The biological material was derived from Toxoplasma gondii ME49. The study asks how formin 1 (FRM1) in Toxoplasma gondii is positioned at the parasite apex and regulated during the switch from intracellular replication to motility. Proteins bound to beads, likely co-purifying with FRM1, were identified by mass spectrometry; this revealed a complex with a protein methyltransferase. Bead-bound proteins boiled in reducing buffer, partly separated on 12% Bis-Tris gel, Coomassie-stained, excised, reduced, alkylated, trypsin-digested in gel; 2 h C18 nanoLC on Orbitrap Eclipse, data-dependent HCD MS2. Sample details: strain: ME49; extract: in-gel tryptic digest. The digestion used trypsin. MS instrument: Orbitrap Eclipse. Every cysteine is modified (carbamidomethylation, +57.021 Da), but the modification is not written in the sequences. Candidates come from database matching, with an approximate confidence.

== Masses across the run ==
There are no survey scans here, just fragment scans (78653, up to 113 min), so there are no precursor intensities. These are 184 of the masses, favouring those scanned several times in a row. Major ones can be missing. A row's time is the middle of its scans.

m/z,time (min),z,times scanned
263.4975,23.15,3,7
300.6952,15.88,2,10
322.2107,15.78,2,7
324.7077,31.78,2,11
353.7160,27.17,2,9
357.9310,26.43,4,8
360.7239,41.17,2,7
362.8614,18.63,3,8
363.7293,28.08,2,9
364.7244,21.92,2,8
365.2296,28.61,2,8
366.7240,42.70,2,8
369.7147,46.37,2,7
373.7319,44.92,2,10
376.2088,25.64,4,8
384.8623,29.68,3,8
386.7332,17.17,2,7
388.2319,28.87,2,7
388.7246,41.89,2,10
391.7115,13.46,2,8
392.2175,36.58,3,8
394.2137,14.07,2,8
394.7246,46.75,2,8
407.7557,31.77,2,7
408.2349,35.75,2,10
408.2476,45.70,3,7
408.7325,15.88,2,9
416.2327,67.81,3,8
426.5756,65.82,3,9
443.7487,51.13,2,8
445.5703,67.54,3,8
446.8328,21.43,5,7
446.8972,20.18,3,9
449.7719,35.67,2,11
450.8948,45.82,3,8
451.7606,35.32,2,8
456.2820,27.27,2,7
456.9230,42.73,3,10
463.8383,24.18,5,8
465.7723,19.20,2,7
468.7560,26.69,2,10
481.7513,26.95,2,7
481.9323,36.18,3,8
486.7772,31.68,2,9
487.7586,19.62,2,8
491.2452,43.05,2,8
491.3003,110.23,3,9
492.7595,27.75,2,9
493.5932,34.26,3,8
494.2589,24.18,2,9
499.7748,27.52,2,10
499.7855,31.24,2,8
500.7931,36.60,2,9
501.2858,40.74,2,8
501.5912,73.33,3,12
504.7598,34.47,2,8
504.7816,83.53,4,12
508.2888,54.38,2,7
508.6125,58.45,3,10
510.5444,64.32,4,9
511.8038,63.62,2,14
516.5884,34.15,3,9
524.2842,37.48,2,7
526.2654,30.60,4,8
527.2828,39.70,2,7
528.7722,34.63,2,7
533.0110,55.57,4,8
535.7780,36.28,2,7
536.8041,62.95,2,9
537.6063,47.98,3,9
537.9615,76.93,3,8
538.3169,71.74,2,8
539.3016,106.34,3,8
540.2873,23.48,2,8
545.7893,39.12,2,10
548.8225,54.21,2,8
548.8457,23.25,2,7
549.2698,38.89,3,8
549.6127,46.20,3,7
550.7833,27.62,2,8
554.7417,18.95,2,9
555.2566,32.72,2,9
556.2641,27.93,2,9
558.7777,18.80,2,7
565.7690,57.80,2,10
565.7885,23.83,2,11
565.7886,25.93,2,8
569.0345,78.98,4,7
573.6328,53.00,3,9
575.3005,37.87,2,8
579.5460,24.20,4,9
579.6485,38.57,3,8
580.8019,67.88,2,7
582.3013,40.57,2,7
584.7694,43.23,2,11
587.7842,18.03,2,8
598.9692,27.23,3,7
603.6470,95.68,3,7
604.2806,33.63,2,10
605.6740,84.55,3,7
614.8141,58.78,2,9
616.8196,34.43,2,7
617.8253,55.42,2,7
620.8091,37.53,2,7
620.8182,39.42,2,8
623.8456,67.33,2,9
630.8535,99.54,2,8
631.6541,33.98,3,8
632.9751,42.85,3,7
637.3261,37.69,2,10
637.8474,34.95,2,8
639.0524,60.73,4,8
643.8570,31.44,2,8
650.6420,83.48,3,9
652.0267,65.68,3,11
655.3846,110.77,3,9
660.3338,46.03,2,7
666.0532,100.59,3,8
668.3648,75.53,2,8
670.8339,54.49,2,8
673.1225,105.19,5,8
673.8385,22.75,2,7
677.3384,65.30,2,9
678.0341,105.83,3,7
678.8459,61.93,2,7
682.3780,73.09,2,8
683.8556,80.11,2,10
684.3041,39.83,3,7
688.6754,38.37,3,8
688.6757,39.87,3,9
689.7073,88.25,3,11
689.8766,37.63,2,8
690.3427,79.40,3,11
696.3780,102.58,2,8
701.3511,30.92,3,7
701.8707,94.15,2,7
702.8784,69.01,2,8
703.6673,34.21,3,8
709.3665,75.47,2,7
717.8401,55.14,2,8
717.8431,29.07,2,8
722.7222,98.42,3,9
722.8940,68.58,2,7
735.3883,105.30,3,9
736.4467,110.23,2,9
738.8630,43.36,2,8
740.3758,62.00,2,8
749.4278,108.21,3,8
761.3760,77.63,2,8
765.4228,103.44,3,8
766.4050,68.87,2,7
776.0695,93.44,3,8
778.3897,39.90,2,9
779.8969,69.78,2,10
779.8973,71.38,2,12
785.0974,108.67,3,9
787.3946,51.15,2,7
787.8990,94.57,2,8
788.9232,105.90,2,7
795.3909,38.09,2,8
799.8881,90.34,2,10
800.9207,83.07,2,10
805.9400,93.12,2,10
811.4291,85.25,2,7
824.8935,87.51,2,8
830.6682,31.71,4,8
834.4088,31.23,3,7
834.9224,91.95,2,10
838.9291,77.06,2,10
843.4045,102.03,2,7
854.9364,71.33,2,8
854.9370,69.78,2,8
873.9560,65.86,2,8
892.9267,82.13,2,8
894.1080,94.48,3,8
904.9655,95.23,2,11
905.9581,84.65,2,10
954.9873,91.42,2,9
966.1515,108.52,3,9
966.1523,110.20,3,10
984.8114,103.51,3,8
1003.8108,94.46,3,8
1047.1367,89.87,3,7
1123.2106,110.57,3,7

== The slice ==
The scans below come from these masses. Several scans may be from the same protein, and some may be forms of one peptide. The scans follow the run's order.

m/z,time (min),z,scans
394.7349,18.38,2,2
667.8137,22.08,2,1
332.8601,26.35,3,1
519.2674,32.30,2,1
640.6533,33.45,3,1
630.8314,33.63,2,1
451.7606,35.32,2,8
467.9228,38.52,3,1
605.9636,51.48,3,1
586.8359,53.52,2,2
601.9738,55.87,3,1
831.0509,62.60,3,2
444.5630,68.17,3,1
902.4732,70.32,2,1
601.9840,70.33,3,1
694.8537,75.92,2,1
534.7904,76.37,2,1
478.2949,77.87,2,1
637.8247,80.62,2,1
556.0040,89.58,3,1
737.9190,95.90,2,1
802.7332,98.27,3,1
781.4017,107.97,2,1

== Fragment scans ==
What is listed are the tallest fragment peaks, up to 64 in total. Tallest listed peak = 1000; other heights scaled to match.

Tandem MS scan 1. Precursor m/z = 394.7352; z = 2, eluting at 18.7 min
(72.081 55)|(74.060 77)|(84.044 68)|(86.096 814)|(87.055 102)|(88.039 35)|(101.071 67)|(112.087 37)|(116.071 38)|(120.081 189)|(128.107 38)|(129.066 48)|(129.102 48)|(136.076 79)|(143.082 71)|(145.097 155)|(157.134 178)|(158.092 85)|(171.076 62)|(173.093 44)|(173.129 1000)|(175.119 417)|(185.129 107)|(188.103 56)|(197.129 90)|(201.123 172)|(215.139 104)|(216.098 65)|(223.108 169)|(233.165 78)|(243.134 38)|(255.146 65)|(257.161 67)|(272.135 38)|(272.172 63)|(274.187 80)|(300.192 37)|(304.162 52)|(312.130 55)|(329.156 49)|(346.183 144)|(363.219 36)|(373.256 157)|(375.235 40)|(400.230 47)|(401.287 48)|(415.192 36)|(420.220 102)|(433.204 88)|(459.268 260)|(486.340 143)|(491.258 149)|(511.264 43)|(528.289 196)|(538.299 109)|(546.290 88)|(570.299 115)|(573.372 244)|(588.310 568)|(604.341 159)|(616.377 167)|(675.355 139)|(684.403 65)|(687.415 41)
Plausible peptides:
1. NTSLVVR (likely, 80%)
What each peak is: 72.081 [immonium V], 74.060 [immonium T], 86.096 [immonium L/I], 87.055 [a1], 112.087 [immonium R-NH3], 158.092 [y1-NH3], 175.119 [y1], 188.103 [a2], 216.098 [b2], 257.161 [y2-NH3], 274.187 [y2], 300.192 [int. SLV], 373.256 [y3], 486.340 [y4], 573.372 [y5]

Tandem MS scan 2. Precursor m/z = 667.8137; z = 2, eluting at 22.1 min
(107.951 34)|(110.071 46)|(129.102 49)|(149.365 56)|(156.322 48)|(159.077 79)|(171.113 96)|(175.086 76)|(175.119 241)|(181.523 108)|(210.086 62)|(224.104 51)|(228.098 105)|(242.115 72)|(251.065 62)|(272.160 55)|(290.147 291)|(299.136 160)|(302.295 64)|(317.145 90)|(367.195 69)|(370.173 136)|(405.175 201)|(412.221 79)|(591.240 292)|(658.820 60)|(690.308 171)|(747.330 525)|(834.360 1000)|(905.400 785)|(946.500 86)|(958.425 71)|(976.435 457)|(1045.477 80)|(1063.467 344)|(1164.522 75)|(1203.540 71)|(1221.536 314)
Plausible peptides:
1. IGTSAASGVADDDR (near certain, 99%)
What each peak is: 159.077 [int. GT], 171.113 [b2], 175.119 [y1], 272.160 [b3], 290.147 [y2], 317.145 [int. GTSA], 405.175 [y3], 412.221 [b5-H2O], 591.240 [y5], 690.308 [y6], 747.330 [y7], 834.360 [y8], 905.400 [y9], 958.425 [y10-H2O], 976.435 [y10], 1045.477 [b12], 1063.467 [y11], 1164.522 [y12], 1203.540 [y13-H2O], 1221.536 [y13]

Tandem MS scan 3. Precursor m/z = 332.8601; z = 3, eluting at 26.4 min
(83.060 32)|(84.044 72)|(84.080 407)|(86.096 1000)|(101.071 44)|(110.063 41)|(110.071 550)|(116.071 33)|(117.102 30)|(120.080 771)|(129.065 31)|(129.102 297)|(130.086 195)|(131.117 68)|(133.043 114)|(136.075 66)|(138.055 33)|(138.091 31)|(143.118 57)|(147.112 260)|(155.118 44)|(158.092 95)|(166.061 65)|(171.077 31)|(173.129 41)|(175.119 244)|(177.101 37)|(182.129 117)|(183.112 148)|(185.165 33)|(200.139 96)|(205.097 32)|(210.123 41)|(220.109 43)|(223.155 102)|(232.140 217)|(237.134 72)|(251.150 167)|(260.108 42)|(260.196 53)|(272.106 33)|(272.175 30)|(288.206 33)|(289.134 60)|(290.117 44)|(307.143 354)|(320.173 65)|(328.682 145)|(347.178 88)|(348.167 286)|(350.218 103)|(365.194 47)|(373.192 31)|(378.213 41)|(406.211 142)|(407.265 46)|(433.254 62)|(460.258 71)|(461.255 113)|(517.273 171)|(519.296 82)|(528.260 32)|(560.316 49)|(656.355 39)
Plausible peptides:
1. LQVHLVCK (near certain, 99%)
What each peak is: 84.044 [immonium Q-NH3], 84.080 [immonium K-NH3], 86.096 [immonium L/I], 101.071 [immonium Q], 110.071 [immonium H], 129.102 [y1-H2O], 130.086 [y1-NH3], 133.043 [immonium C(cam)], 147.112 [y1], 289.134 [y2-H2O], 290.117 [y2-NH3], 307.143 [y2], 328.682 [y5++], 350.218 [int. VHL], 365.194 [int. QVH], 373.192 [int. LVC], 378.213 [y6++], 406.211 [y3], 461.255 [b4-NH3], 519.296 [y4], 656.355 [y5]

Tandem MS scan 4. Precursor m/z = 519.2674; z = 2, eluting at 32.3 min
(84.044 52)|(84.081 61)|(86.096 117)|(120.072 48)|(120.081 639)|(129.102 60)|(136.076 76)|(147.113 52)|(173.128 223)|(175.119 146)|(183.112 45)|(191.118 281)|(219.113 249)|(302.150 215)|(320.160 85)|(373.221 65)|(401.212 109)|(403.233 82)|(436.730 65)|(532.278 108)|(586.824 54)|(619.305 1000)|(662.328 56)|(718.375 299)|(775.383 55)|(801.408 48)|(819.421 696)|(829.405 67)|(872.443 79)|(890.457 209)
Plausible peptides:
1. FATVSEVER (near certain, 99%)
What each peak is: 84.044 [immonium E-H2O], 120.081 [immonium F], 175.119 [y1], 191.118 [a2], 219.113 [b2], 302.150 [b3-H2O], 320.160 [b3], 403.233 [y3], 436.730 [y8-H2O++], 532.278 [y4], 619.305 [y5], 718.375 [y6], 801.408 [y7-H2O], 819.421 [y7], 872.443 [y8-H2O], 890.457 [y8]

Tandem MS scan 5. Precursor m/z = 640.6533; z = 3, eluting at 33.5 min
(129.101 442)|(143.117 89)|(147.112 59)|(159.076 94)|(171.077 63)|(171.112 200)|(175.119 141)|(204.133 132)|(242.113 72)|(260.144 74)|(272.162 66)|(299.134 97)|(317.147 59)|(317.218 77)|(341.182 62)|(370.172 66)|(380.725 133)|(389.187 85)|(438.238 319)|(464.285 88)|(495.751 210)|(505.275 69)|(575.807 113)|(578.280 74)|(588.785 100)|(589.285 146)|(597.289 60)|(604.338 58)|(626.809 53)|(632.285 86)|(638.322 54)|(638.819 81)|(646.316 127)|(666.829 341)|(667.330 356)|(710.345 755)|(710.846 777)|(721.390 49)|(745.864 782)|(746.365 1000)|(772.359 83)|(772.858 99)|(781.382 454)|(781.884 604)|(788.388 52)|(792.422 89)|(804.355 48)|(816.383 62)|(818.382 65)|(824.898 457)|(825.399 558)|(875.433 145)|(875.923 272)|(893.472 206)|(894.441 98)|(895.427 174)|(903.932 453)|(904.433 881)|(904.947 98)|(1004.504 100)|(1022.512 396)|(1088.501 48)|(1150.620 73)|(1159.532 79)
Compared with scan 2, the neutral mass is about 585.33 Da heavier. The peaks in common include scan 2's b2, b3 and y1.
Plausible peptides:
1. IGTSAASGVADDDRVSAATR (near certain, 99%)
What each peak is: 143.117 [a2], 159.076 [int. GT], 171.112 [b2], 175.119 [y1], 272.162 [b3], 317.147 [int. GTSA], 341.182 [b4-H2O], 380.725 [y7++], 438.238 [y8++], 495.751 [y9++], 505.275 [y5], 588.785 [y11++], 604.338 [y6], 638.322 [y12++], 638.819 [y12++ isotope], 666.829 [y13++], 667.330 [y13++ isotope], 710.345 [y14++], 710.846 [y14++ isotope], 745.864 [y15++], 746.365 [y15++ isotope], 781.382 [y16++], 781.884 [y16++ isotope], 816.383 [y17-NH3++], 824.898 [y17++], 825.399 [y17++ isotope], 895.427 [y19-NH3++], 903.932 [y19++], 904.433 [y19++ isotope], 1088.501 [y10-NH3], 1159.532 [y11-NH3]
Probably mixed in: MKETAEQFLGK, 2+, precursor 641.33. Ions: 147.112 [y1], 204.133 [y2], 260.144 [b2], 317.218 [y3], 389.187 [b3], 464.285 [y4], 721.390 [y6], 792.422 [y7], 893.472 [y8], 1022.512 [y9]

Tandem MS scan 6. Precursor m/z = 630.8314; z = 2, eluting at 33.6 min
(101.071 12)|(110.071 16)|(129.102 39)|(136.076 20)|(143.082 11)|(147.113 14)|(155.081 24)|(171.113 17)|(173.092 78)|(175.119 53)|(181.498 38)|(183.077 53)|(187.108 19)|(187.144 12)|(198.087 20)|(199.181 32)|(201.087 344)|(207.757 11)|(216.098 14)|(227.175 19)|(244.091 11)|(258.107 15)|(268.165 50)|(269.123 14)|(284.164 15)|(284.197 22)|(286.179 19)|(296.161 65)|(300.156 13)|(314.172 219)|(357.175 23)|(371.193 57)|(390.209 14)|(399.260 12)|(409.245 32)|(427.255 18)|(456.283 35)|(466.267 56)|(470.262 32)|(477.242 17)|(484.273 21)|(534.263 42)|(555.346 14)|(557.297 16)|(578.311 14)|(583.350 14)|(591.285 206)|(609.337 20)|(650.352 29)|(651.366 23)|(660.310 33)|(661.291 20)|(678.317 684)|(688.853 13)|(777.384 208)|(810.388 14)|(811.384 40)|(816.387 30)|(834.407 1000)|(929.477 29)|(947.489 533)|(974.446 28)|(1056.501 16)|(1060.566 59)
Plausible peptides:
1. EAILGVSGGSSQR (near certain, 99%)
What each peak is: 101.071 [immonium Q], 171.113 [int. LG], 173.092 [a2], 175.119 [y1], 183.077 [b2-H2O], 187.108 [int. VS], 198.087 [int. SQ-H2O], 199.181 [int. IL-CO], 201.087 [b2], 216.098 [int. SQ], 227.175 [int. IL], 284.197 [int. ILG], 286.179 [a3], 296.161 [b3-H2O], 314.172 [b3], 390.209 [y3], 399.260 [a4], 409.245 [b4-H2O], 427.255 [b4], 456.283 [a5], 466.267 [b5-H2O], 477.242 [y4], 484.273 [b5], 534.263 [y5], 555.346 [a6], 583.350 [b6], 591.285 [y6], 660.310 [y7-H2O], 661.291 [y7-NH3], 678.317 [y7], 777.384 [y8], 834.407 [y9], 929.477 [y10-H2O], 947.489 [y10], 1060.566 [y11]

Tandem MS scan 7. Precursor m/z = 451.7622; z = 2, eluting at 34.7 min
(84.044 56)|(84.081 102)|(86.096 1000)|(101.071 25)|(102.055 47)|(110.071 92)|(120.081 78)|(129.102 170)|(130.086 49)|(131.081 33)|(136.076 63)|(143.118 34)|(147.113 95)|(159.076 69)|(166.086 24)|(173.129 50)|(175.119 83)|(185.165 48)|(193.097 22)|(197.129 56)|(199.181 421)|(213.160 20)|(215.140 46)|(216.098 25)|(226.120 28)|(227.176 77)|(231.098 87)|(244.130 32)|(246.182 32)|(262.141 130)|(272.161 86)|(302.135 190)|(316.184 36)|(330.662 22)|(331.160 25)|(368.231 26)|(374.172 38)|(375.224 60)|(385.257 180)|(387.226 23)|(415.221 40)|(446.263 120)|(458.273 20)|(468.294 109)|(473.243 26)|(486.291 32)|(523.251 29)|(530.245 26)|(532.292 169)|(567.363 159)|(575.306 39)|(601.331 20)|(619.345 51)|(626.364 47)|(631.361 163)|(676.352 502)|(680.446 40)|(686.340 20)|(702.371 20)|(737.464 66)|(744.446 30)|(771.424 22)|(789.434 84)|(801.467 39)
Plausible peptides:
1. LITEAIDK (near certain, 99%)
What each peak is: 84.044 [immonium E-H2O], 84.081 [immonium K-NH3], 86.096 [immonium L/I], 102.055 [immonium E], 129.102 [y1-H2O], 130.086 [y1-NH3], 147.113 [y1], 197.129 [int. IT-H2O], 199.181 [a2], 215.140 [int. IT], 227.176 [b2], 231.098 [int. TE], 244.130 [y2-H2O], 262.141 [y2], 302.135 [int. TEA], 375.224 [y3], 415.221 [int. ITEA], 446.263 [y4], 575.306 [y5], 676.352 [y6], 771.424 [y7-H2O], 789.434 [y7]

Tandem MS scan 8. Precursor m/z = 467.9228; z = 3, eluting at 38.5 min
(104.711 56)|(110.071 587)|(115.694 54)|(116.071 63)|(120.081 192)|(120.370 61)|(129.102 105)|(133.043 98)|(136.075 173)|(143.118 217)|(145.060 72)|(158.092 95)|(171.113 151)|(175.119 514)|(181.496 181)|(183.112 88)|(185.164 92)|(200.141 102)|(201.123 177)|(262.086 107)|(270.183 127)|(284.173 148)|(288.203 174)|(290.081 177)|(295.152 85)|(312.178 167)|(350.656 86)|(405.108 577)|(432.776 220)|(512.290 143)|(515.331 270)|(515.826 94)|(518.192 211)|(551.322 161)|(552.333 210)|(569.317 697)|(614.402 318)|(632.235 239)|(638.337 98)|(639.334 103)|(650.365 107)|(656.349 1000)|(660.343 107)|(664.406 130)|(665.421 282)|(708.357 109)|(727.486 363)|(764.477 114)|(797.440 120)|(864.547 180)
Plausible peptides:
1. M[+15.9949]TSTTHLVQVLR (near certain, 99%)
What each peak is: 110.071 [immonium H], 158.092 [y1-NH3], 175.119 [y1], 288.203 [y2], 432.776 [y7++], 515.331 [y4], 614.402 [y5], 727.486 [y6], 864.547 [y7]
Probably mixed in: CEDINISGSLHR, 3+, precursor 467.56. Ions: 290.081 [b2], 312.178 [y2], 405.108 [b3], 518.192 [b4], 569.317 [y5], 632.235 [b5], 656.349 [y6]

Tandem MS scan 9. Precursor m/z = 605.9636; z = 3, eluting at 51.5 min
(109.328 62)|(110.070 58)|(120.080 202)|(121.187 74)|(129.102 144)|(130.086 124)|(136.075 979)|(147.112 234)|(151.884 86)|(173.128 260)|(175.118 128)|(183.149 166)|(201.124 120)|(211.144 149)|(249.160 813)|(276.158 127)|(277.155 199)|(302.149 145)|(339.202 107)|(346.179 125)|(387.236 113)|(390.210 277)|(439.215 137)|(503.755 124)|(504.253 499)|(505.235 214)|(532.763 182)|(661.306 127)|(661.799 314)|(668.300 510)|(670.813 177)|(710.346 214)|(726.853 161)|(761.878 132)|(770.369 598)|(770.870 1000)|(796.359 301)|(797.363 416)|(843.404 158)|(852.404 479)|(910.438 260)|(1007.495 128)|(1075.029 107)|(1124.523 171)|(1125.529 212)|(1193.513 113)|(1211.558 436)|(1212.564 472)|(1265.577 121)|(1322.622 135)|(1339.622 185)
Plausible peptides:
1. IYSLQSGELDRDYEK (near certain, 99%)
What each peak is: 129.102 [y1-H2O], 130.086 [y1-NH3], 136.075 [immonium Y], 147.112 [y1], 173.128 [int. SL-CO], 201.124 [int. SL], 249.160 [a2], 276.158 [y2], 277.155 [b2], 346.179 [b3-H2O], 439.215 [y3], 661.306 [y11-H2O++], 661.799 [y11-NH3++], 710.346 [y5], 726.853 [y12++], 770.369 [y13++], 770.870 [b13++], 1124.523 [y9], 1125.529 [y9 isotope], 1211.558 [y10], 1212.564 [y10 isotope], 1339.622 [y11]

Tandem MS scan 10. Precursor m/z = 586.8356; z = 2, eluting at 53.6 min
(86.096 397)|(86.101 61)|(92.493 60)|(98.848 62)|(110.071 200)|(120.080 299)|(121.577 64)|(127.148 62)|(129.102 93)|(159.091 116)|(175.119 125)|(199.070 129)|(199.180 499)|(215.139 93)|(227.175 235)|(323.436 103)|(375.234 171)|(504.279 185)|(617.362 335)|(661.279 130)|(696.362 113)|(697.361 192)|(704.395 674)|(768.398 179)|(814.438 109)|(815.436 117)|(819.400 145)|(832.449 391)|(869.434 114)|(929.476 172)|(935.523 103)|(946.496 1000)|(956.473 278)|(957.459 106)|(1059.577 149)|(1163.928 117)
Plausible peptides:
1. LLNQSLELSR (near certain, 99%)
What each peak is: 86.096 [immonium L/I], 175.119 [y1], 199.180 [a2], 227.175 [b2], 375.234 [y3], 504.279 [y4], 617.362 [y5], 704.395 [y6], 814.438 [y7-H2O], 815.436 [y7-NH3], 832.449 [y7], 929.476 [y8-NH3], 946.496 [y8], 1059.577 [y9]

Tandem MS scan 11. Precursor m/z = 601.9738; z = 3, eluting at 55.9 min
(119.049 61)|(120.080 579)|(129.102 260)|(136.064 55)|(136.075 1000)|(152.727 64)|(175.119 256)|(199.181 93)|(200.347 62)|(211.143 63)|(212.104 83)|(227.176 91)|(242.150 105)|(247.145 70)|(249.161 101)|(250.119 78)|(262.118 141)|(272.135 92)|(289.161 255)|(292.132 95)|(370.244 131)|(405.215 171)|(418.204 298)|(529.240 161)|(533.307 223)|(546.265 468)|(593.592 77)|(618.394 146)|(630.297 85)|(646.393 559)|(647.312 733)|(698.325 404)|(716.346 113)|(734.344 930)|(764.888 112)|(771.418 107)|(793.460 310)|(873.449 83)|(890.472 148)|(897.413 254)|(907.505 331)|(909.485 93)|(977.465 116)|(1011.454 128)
Plausible peptides:
1. KLQYIFNYSTQENR (near certain, 99%)
What each peak is: 120.080 [immonium F], 136.075 [immonium Y], 175.119 [y1], 242.150 [int. LQ], 262.118 [int. FN], 272.135 [y2-NH3], 289.161 [y2], 370.244 [b3], 405.215 [int. LQY], 418.204 [y3], 529.240 [y4-NH3], 533.307 [b4], 546.265 [y4], 618.394 [a5], 646.393 [b5], 647.312 [y5], 734.344 [y6], 793.460 [b6], 890.472 [b7-NH3], 897.413 [y7], 907.505 [b7], 1011.454 [y8]

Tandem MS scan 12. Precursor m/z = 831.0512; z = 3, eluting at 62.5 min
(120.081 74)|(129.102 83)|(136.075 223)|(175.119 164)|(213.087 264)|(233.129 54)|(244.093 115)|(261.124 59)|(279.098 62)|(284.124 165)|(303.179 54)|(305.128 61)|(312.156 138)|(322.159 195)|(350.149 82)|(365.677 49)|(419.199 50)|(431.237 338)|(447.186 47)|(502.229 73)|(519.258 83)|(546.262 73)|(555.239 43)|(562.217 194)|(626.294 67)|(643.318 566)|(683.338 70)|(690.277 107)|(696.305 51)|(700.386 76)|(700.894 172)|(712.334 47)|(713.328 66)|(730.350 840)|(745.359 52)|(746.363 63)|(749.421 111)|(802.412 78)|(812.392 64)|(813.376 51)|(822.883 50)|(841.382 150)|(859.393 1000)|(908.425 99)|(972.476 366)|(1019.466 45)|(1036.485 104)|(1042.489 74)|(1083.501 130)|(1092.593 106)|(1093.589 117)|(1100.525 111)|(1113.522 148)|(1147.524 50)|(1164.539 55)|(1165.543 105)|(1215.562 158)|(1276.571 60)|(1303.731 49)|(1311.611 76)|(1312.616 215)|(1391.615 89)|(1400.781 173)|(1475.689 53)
Plausible peptides:
1. FKDQPDVPDAYDQLESPDQQR (near certain, 98%)
What each peak is: 120.081 [immonium F], 136.075 [immonium Y], 175.119 [y1], 213.087 [int. PD], 244.093 [int. DQ], 279.098 [int. YD], 284.124 [int. PDA], 303.179 [y2], 312.156 [int. PDV], 322.159 [y5++], 365.677 [y6++], 431.237 [y3], 447.186 [int. PDAY], 502.229 [b4-NH3], 519.258 [b4], 546.262 [y4], 562.217 [int. PDAYD], 626.294 [y5-NH3], 643.318 [y5], 690.277 [int. PDAYDQ], 696.305 [b12++], 712.334 [y6-H2O], 713.328 [b6-H2O], 730.350 [y6], 812.392 [b7-H2O], 813.376 [b7-NH3], 841.382 [y7-H2O], 859.393 [y7], 972.476 [y8], 1042.489 [b9], 1083.501 [y9-NH3], 1100.525 [y9], 1113.522 [b10], 1215.562 [y10], 1391.615 [b12]

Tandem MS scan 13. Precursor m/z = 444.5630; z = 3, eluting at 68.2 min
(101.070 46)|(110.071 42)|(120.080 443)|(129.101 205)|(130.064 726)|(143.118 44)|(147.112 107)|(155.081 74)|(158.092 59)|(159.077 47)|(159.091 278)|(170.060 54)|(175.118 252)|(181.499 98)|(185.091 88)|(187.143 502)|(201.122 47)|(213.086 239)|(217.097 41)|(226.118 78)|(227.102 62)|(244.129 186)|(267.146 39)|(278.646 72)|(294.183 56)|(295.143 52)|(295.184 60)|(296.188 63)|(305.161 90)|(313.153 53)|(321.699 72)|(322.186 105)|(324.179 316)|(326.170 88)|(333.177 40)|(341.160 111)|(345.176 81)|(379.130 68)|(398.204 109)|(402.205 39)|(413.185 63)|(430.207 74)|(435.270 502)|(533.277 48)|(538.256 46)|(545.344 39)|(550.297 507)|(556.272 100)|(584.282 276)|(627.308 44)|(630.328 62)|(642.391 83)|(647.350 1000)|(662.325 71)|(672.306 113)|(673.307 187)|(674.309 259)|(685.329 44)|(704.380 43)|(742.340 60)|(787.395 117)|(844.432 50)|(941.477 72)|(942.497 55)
Plausible peptides:
1. KDPGWTPDLFR (near certain, 99%)
What each peak is: 120.080 [immonium F], 155.081 [int. PG], 158.092 [y1-NH3], 159.091 [immonium W], 175.118 [y1], 185.091 [int. DP-CO], 213.086 [int. DP], 226.118 [b2-H2O], 227.102 [b2-NH3], 244.129 [b2], 305.161 [y2-NH3], 322.186 [y2], 324.179 [y5++], 326.170 [int. PDL], 341.160 [int. PGW], 398.204 [b4], 435.270 [y3], 550.297 [y4], 584.282 [b5], 630.328 [y5-NH3], 647.350 [y5], 685.329 [b6]

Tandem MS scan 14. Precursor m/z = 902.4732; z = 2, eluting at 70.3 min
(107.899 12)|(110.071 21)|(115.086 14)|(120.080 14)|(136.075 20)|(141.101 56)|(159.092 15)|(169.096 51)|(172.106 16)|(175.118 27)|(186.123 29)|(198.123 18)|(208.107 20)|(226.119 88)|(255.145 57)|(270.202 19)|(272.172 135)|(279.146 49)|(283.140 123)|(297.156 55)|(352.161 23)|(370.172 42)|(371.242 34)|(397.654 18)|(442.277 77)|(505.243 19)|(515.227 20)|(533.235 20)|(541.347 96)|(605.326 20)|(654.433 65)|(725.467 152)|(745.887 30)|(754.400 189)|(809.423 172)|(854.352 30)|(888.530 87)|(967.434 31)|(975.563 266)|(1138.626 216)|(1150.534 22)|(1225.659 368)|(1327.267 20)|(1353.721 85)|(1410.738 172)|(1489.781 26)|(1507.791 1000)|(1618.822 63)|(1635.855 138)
Plausible peptides:
1. APQPGQSYSYAIVAVPR (near certain, 99%)
What each peak is: 136.075 [immonium Y], 141.101 [a2], 169.096 [b2], 175.118 [y1], 198.123 [int. PQ-CO], 226.119 [int. PQ], 255.145 [y2-NH3], 272.172 [y2], 279.146 [b3-H2O], 283.140 [int. QPG], 297.156 [b3], 370.172 [int. PGQS], 371.242 [y3], 442.277 [y4], 533.235 [int. PGQSY], 541.347 [y5], 654.433 [y6], 725.467 [y7], 745.887 [y14-NH3++], 754.400 [y14++], 809.423 [y15-H2O++], 888.530 [y8], 975.563 [y9], 1138.626 [y10], 1225.659 [y11], 1353.721 [y12], 1410.738 [y13], 1489.781 [y14-H2O], 1507.791 [y14], 1618.822 [y15-NH3], 1635.855 [y15]

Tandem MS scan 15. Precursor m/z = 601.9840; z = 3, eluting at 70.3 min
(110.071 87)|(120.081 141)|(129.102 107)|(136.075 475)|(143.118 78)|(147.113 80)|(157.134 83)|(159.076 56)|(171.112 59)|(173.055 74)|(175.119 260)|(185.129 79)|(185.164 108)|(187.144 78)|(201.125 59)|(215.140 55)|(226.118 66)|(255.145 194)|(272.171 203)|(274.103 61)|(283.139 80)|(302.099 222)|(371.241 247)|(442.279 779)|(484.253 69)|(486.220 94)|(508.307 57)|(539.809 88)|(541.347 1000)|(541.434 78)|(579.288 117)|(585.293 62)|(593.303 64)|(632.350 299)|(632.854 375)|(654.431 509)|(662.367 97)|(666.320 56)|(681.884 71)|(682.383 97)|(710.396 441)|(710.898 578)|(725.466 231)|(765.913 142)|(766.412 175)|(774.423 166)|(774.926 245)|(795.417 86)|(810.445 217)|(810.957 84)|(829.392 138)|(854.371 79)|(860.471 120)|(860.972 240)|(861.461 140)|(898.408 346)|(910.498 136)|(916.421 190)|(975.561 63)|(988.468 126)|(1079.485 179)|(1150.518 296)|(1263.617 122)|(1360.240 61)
The same neutral mass as scan 14, in a different charge state and at about the same time. The peaks in common include that scan's y1, y2, y3, y4, y5, y6, y7 and y9.
Plausible peptides:
1. APQPGQSYSYAIVAVPR (near certain, 99%)
What each peak is: 136.075 [immonium Y], 143.118 [int. VA-CO], 157.134 [int. AI-CO], 171.112 [int. VA], 175.119 [y1], 185.129 [int. AI], 226.118 [int. PQ], 255.145 [y2-NH3], 272.171 [y2], 283.139 [int. QPG], 371.241 [y3], 442.279 [y4], 541.347 [y5], 579.288 [b6], 654.431 [y6], 666.320 [b7], 725.466 [y7], 829.392 [b8], 898.408 [b9-H2O], 916.421 [b9], 975.561 [y9], 1079.485 [b10], 1150.518 [b11], 1263.617 [b12]

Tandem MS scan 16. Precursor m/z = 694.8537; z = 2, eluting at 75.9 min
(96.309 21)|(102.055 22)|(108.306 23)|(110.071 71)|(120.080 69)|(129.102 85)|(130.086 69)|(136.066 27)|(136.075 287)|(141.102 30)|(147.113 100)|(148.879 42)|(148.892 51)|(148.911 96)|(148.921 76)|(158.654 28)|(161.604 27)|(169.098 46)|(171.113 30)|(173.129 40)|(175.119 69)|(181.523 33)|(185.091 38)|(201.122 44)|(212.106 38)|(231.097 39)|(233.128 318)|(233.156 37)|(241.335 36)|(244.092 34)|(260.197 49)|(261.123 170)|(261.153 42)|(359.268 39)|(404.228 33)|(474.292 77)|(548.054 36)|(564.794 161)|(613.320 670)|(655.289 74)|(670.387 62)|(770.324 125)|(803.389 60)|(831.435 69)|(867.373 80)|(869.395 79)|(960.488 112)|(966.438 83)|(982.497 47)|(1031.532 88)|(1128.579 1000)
Plausible peptides:
1. YPPAEELDDVLK (near certain, 99%)
What each peak is: 102.055 [immonium E], 129.102 [y1-H2O], 130.086 [y1-NH3], 136.075 [immonium Y], 141.102 [int. PA-CO], 147.113 [y1], 169.098 [int. PA], 233.128 [a2], 260.197 [y2], 261.123 [b2], 359.268 [y3], 474.292 [y4], 564.794 [y10++], 613.320 [y11++], 655.289 [int. PAEELD], 960.488 [y8], 1031.532 [y9], 1128.579 [y10]

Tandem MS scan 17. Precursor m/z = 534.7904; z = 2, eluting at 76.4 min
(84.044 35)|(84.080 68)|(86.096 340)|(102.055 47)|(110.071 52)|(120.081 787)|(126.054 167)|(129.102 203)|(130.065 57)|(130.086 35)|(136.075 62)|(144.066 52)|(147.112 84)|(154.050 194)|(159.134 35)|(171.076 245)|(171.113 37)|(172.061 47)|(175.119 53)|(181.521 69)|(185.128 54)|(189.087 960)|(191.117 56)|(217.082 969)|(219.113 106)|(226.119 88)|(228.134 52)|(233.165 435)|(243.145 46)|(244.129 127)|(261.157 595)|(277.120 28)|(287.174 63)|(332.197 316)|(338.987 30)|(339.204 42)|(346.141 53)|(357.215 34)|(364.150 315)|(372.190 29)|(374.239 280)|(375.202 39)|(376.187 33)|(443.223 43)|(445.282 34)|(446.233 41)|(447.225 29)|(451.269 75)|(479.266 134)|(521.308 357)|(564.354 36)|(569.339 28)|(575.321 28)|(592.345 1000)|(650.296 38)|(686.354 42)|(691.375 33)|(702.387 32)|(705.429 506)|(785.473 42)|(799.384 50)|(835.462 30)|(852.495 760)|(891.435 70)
Plausible peptides:
1. SEFIAFLNK (near certain, 99%)
What each peak is: 84.044 [immonium E-H2O], 84.080 [immonium K-NH3], 86.096 [immonium L/I], 102.055 [immonium E], 120.081 [immonium F], 129.102 [y1-H2O], 130.086 [y1-NH3], 147.112 [y1], 185.128 [int. IA], 189.087 [a2], 191.117 [int. AF-CO], 217.082 [b2], 219.113 [int. AF], 228.134 [int. LN], 243.145 [y2-H2O], 244.129 [y2-NH3], 261.157 [y2], 277.120 [int. EF], 332.197 [int. FIA], 346.141 [b3-H2O], 357.215 [y3-NH3], 364.150 [b3], 374.239 [y3], 375.202 [int. FLN], 445.282 [int. IAFL], 479.266 [int. FIAF], 521.308 [y4], 575.321 [y5-NH3], 592.345 [y5], 705.429 [y6], 852.495 [y7]

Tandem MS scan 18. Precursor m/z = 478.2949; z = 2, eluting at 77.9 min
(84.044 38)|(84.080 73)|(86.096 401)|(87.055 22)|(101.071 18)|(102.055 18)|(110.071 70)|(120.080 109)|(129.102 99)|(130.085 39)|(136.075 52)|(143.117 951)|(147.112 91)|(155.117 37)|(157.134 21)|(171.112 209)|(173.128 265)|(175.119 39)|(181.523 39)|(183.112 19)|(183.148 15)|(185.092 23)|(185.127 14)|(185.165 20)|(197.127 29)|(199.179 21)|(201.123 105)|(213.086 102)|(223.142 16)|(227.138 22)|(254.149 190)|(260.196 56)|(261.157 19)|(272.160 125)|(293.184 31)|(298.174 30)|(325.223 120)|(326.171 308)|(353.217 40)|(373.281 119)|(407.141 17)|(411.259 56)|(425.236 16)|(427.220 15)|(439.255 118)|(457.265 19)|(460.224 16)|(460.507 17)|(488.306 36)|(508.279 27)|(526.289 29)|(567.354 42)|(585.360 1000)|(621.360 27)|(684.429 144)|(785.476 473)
Plausible peptides:
1. GITVPDLLK (near certain, 99%)
What each peak is: 84.080 [immonium K-NH3], 86.096 [immonium L/I], 129.102 [y1-H2O], 130.085 [y1-NH3], 143.117 [a2], 147.112 [y1], 171.112 [b2], 173.128 [int. TV-CO], 183.112 [int. TV-H2O], 185.092 [int. PD-CO], 197.127 [int. VP], 201.123 [int. TV], 213.086 [int. PD], 254.149 [b3-H2O], 260.196 [y2], 272.160 [b3], 293.184 [y5++], 298.174 [int. TVP], 326.171 [int. PDL], 353.217 [b4-H2O], 373.281 [y3], 411.259 [int. ITVP], 425.236 [int. VPDL], 439.255 [int. PDLL], 488.306 [y4], 567.354 [y5-H2O], 585.360 [y5], 684.429 [y6], 785.476 [y7]

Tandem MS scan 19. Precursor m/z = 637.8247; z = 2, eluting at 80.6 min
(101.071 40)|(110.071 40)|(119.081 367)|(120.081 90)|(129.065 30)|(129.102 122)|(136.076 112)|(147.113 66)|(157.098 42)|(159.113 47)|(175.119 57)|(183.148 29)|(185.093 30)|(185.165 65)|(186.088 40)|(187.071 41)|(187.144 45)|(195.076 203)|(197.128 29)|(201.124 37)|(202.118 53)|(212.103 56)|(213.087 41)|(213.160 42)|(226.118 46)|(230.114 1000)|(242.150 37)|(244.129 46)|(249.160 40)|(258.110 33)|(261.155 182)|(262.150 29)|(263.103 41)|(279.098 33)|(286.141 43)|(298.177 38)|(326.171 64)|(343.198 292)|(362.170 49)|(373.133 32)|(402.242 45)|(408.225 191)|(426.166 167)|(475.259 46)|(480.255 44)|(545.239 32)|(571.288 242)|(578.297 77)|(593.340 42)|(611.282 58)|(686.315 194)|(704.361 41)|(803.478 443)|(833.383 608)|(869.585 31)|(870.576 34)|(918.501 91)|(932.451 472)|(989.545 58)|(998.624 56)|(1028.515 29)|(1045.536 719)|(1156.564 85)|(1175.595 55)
Plausible peptides:
1. TQLVFDYFNK (near certain, 99%)
What each peak is: 101.071 [immonium Q], 120.081 [immonium F], 129.102 [y1-H2O], 136.076 [immonium Y], 147.113 [y1], 185.165 [int. LV-CO], 202.118 [a2], 212.103 [b2-H2O], 213.087 [b2-NH3], 213.160 [int. LV], 230.114 [b2], 242.150 [int. QL], 244.129 [y2-NH3], 261.155 [y2], 263.103 [int. FD], 279.098 [int. DY], 326.171 [b3-NH3], 343.198 [b3], 362.170 [int. VFD], 408.225 [y3], 426.166 [int. FDY], 571.288 [y4], 578.297 [y9-H2O++], 686.315 [y5], 704.361 [b6], 833.383 [y6], 932.451 [y7], 1028.515 [y8-NH3], 1045.536 [y8], 1156.564 [y9-NH3]

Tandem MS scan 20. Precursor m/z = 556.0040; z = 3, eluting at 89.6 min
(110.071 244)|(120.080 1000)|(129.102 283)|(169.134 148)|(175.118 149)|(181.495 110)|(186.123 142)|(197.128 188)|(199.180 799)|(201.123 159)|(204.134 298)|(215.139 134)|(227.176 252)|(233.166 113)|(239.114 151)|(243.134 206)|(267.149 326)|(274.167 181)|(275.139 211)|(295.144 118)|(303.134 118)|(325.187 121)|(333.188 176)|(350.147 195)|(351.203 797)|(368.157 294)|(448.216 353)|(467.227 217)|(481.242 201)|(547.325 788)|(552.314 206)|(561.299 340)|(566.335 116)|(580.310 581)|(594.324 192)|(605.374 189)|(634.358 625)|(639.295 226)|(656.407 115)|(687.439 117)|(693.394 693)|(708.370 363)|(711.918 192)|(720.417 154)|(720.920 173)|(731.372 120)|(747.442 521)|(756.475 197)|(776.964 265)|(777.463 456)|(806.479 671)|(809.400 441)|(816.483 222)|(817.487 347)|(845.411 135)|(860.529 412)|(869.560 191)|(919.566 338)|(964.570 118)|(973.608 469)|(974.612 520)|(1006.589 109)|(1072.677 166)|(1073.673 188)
Plausible peptides:
1. ILETHVLLLSPVFGK (near certain, 99%)
What each peak is: 110.071 [immonium H], 120.080 [immonium F], 129.102 [y1-H2O], 169.134 [int. PV-CO], 186.123 [y2-H2O], 197.128 [int. PV], 199.180 [a2], 201.123 [int. LS], 204.134 [y2], 215.139 [int. LE-CO], 227.176 [b2], 239.114 [int. TH], 243.134 [int. LE], 274.167 [y5++], 350.147 [int. ETH-H2O], 351.203 [y3], 368.157 [int. ETH], 467.227 [int. ETHV], 481.242 [int. LETH], 547.325 [y5], 566.335 [a5], 594.324 [b5], 605.374 [y11++], 634.358 [y6], 693.394 [b6], 720.417 [y13++], 720.920 [y13++ isotope], 747.442 [y7], 776.964 [y14++], 777.463 [y14++ isotope], 806.479 [b7], 860.529 [y8], 919.566 [b8], 973.608 [y9], 974.612 [y9 isotope], 1072.677 [y10], 1073.673 [y10 isotope]
Probably mixed in: DLKPENFLFLDSAR, 3+, precursor 555.63. Ions: 175.118 [y1], 333.188 [y3], 448.216 [y4], 561.299 [y5], 708.370 [y6]

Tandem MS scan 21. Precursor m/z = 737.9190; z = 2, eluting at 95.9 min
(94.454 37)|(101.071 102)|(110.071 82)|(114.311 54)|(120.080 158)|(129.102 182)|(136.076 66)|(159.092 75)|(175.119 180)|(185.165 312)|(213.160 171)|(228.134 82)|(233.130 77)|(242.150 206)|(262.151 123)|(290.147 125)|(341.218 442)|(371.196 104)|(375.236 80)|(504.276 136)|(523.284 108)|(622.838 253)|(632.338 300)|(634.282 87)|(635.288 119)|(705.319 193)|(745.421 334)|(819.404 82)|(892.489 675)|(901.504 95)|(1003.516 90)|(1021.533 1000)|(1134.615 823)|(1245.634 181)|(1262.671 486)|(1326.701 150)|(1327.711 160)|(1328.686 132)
Plausible peptides:
1. VIQLEFIQELSR (near certain, 99%)
What each peak is: 101.071 [immonium Q], 120.080 [immonium F], 175.119 [y1], 185.165 [a2], 213.160 [b2], 242.150 [int. IQ], 262.151 [y2], 341.218 [b3], 375.236 [y3], 504.276 [y4], 622.838 [y10-H2O++], 632.338 [y5], 745.421 [y6], 892.489 [y7], 1003.516 [y8-H2O], 1021.533 [y8], 1134.615 [y9], 1262.671 [y10]

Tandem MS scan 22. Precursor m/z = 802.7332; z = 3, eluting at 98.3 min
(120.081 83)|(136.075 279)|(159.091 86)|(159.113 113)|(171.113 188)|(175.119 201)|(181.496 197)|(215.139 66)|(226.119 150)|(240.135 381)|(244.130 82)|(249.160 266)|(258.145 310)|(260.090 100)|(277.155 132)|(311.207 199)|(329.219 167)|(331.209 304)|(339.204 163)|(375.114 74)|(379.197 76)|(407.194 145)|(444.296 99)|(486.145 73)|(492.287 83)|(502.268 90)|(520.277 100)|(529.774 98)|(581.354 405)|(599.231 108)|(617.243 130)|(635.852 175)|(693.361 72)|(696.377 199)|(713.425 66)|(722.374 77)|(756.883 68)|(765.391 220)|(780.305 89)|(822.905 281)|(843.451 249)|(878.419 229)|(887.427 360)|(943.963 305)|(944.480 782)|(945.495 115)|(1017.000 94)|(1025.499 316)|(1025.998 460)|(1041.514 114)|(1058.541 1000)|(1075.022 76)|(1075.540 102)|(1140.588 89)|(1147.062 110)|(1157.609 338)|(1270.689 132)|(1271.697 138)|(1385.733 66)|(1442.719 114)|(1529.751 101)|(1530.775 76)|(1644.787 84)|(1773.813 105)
Plausible peptides:
1. IGSVYIEDSGDLVNTFDHLGVR (near certain, 99%)
What each peak is: 120.081 [immonium F], 136.075 [immonium Y], 171.113 [b2], 175.119 [y1], 226.119 [int. GSV-H2O], 240.135 [b3-H2O], 244.130 [int. GSV], 249.160 [int. YI-CO], 258.145 [b3], 260.090 [int. DSG], 277.155 [int. YI], 331.209 [y3], 339.204 [b4-H2O], 375.114 [int. DSGD], 407.194 [int. GSVY], 444.296 [y4], 502.268 [b5-H2O], 520.277 [b5], 529.774 [y9++], 581.354 [y5], 635.852 [y11++], 693.361 [y12++], 696.377 [y6], 756.883 [y14-NH3++], 765.391 [y14++], 822.905 [y15++], 843.451 [y7], 878.419 [y16-H2O++], 887.427 [y16++], 943.963 [y17++], 944.480 [y8], 1017.000 [y18-NH3++], 1025.499 [y18++], 1025.998 [y18++ isotope], 1041.514 [y9-NH3], 1058.541 [y9], 1075.022 [y19++], 1140.588 [y10-NH3], 1147.062 [y21++], 1157.609 [y10], 1270.689 [y11], 1271.697 [y11 isotope], 1385.733 [y12], 1442.719 [y13], 1529.751 [y14], 1644.787 [y15], 1773.813 [y16]

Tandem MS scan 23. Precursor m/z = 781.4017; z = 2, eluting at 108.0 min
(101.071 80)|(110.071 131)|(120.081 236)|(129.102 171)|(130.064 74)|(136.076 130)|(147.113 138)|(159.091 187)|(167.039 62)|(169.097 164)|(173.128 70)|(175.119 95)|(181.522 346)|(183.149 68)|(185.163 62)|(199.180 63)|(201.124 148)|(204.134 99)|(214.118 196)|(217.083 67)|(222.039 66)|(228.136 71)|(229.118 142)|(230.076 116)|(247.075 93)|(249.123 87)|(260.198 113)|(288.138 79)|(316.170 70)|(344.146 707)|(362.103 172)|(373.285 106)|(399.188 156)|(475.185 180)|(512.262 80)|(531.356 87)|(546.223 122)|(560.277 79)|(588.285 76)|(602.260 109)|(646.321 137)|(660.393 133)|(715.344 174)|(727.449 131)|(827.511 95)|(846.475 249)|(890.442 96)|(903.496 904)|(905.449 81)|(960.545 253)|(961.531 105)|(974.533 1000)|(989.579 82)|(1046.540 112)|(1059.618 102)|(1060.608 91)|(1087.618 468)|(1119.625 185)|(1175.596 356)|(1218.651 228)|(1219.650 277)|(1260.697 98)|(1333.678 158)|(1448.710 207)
Plausible peptides:
1. IDDMLAGWESAILK (near certain, 99%)
What each peak is: 129.102 [y1-H2O], 147.113 [y1], 159.091 [immonium W], 201.124 [a2], 217.083 [int. ES], 229.118 [b2], 247.075 [int. DM], 260.198 [y2], 316.170 [int. MLA], 344.146 [b3], 362.103 [int. DDM], 373.285 [y3], 475.185 [b4], 531.356 [y5], 660.393 [y6], 846.475 [y7], 903.496 [y8], 974.533 [y9], 1087.618 [y10], 1218.651 [y11], 1219.650 [y11 isotope], 1333.678 [y12], 1448.710 [y13]

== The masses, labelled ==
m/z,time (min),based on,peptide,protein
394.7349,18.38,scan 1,NTSLVVR (uncertain),-
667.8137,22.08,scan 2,IGTSAASGVADDDR,EF hand domain-containing protein (A0A125YJZ8)
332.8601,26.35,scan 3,LQVHLVCK,EF hand domain-containing protein (A0A125YJZ8)
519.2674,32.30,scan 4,FATVSEVER,EF hand domain-containing protein (A0A125YJZ8)
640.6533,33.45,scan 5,IGTSAASGVADDDRVSAATR,EF hand domain-containing protein (A0A125YJZ8)
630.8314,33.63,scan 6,EAILGVSGGSSQR,EF hand domain-containing protein (A0A125YJZ8)
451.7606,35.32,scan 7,LITEAIDK,EF hand domain-containing protein (A0A125YJZ8)
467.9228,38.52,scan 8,M[+15.9949]TSTTHLVQVLR,EF hand domain-containing protein (A0A125YJZ8)
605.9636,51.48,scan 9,IYSLQSGELDRDYEK,EF hand domain-containing protein (A0A125YJZ8)
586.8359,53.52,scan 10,LLNQSLELSR,EF hand domain-containing protein (A0A125YJZ8)
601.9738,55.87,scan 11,KLQYIFNYSTQENR,EF hand domain-containing protein (A0A125YJZ8)
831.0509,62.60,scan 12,FKDQPDVPDAYDQLESPDQQR,EF hand domain-containing protein (A0A125YJZ8)
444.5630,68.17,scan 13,KDPGWTPDLFR,EF hand domain-containing protein (A0A125YJZ8)
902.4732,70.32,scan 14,APQPGQSYSYAIVAVPR,EF hand domain-containing protein (A0A125YJZ8)
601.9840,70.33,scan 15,APQPGQSYSYAIVAVPR,EF hand domain-containing protein (A0A125YJZ8)
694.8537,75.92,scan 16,YPPAEELDDVLK,EF hand domain-containing protein (A0A125YJZ8)
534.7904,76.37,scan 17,SEFIAFLNK,EF hand domain-containing protein (A0A125YJZ8)
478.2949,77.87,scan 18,GITVPDLLK,EF hand domain-containing protein (A0A125YJZ8)
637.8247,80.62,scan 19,TQLVFDYFNK,EF hand domain-containing protein (A0A125YJZ8)
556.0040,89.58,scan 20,ILETHVLLLSPVFGK,EF hand domain-containing protein (A0A125YJZ8)
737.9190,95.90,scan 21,VIQLEFIQELSR,EF hand domain-containing protein (A0A125YJZ8)
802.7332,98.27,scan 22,IGSVYIEDSGDLVNTFDHLGVR,EF hand domain-containing protein (A0A125YJZ8)
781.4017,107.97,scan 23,IDDMLAGWESAILK,EF hand domain-containing protein (A0A125YJZ8)

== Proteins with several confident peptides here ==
- Scans 2, 3, 4, 5, 6, 7, 8, 9, 10, 11, 12, 13, 14, 15, 16, 17, 18, 19, 20, 21, 22 and 23: 21 peptides of EF hand domain-containing protein (TGME49_216620, A0A125YJZ8). These scans cover residues 2320-2328, 2333-2346, 2362-2400, 2409-2417, 2448-2471, 2559-2572, 2590-2617, 2621-2640, 2651-2662, 2700-2709, 2764-2771, 2814-2821, 2830-2841, 2883-2903, 2956-2977 and 3003-3013 of its 3700 residues.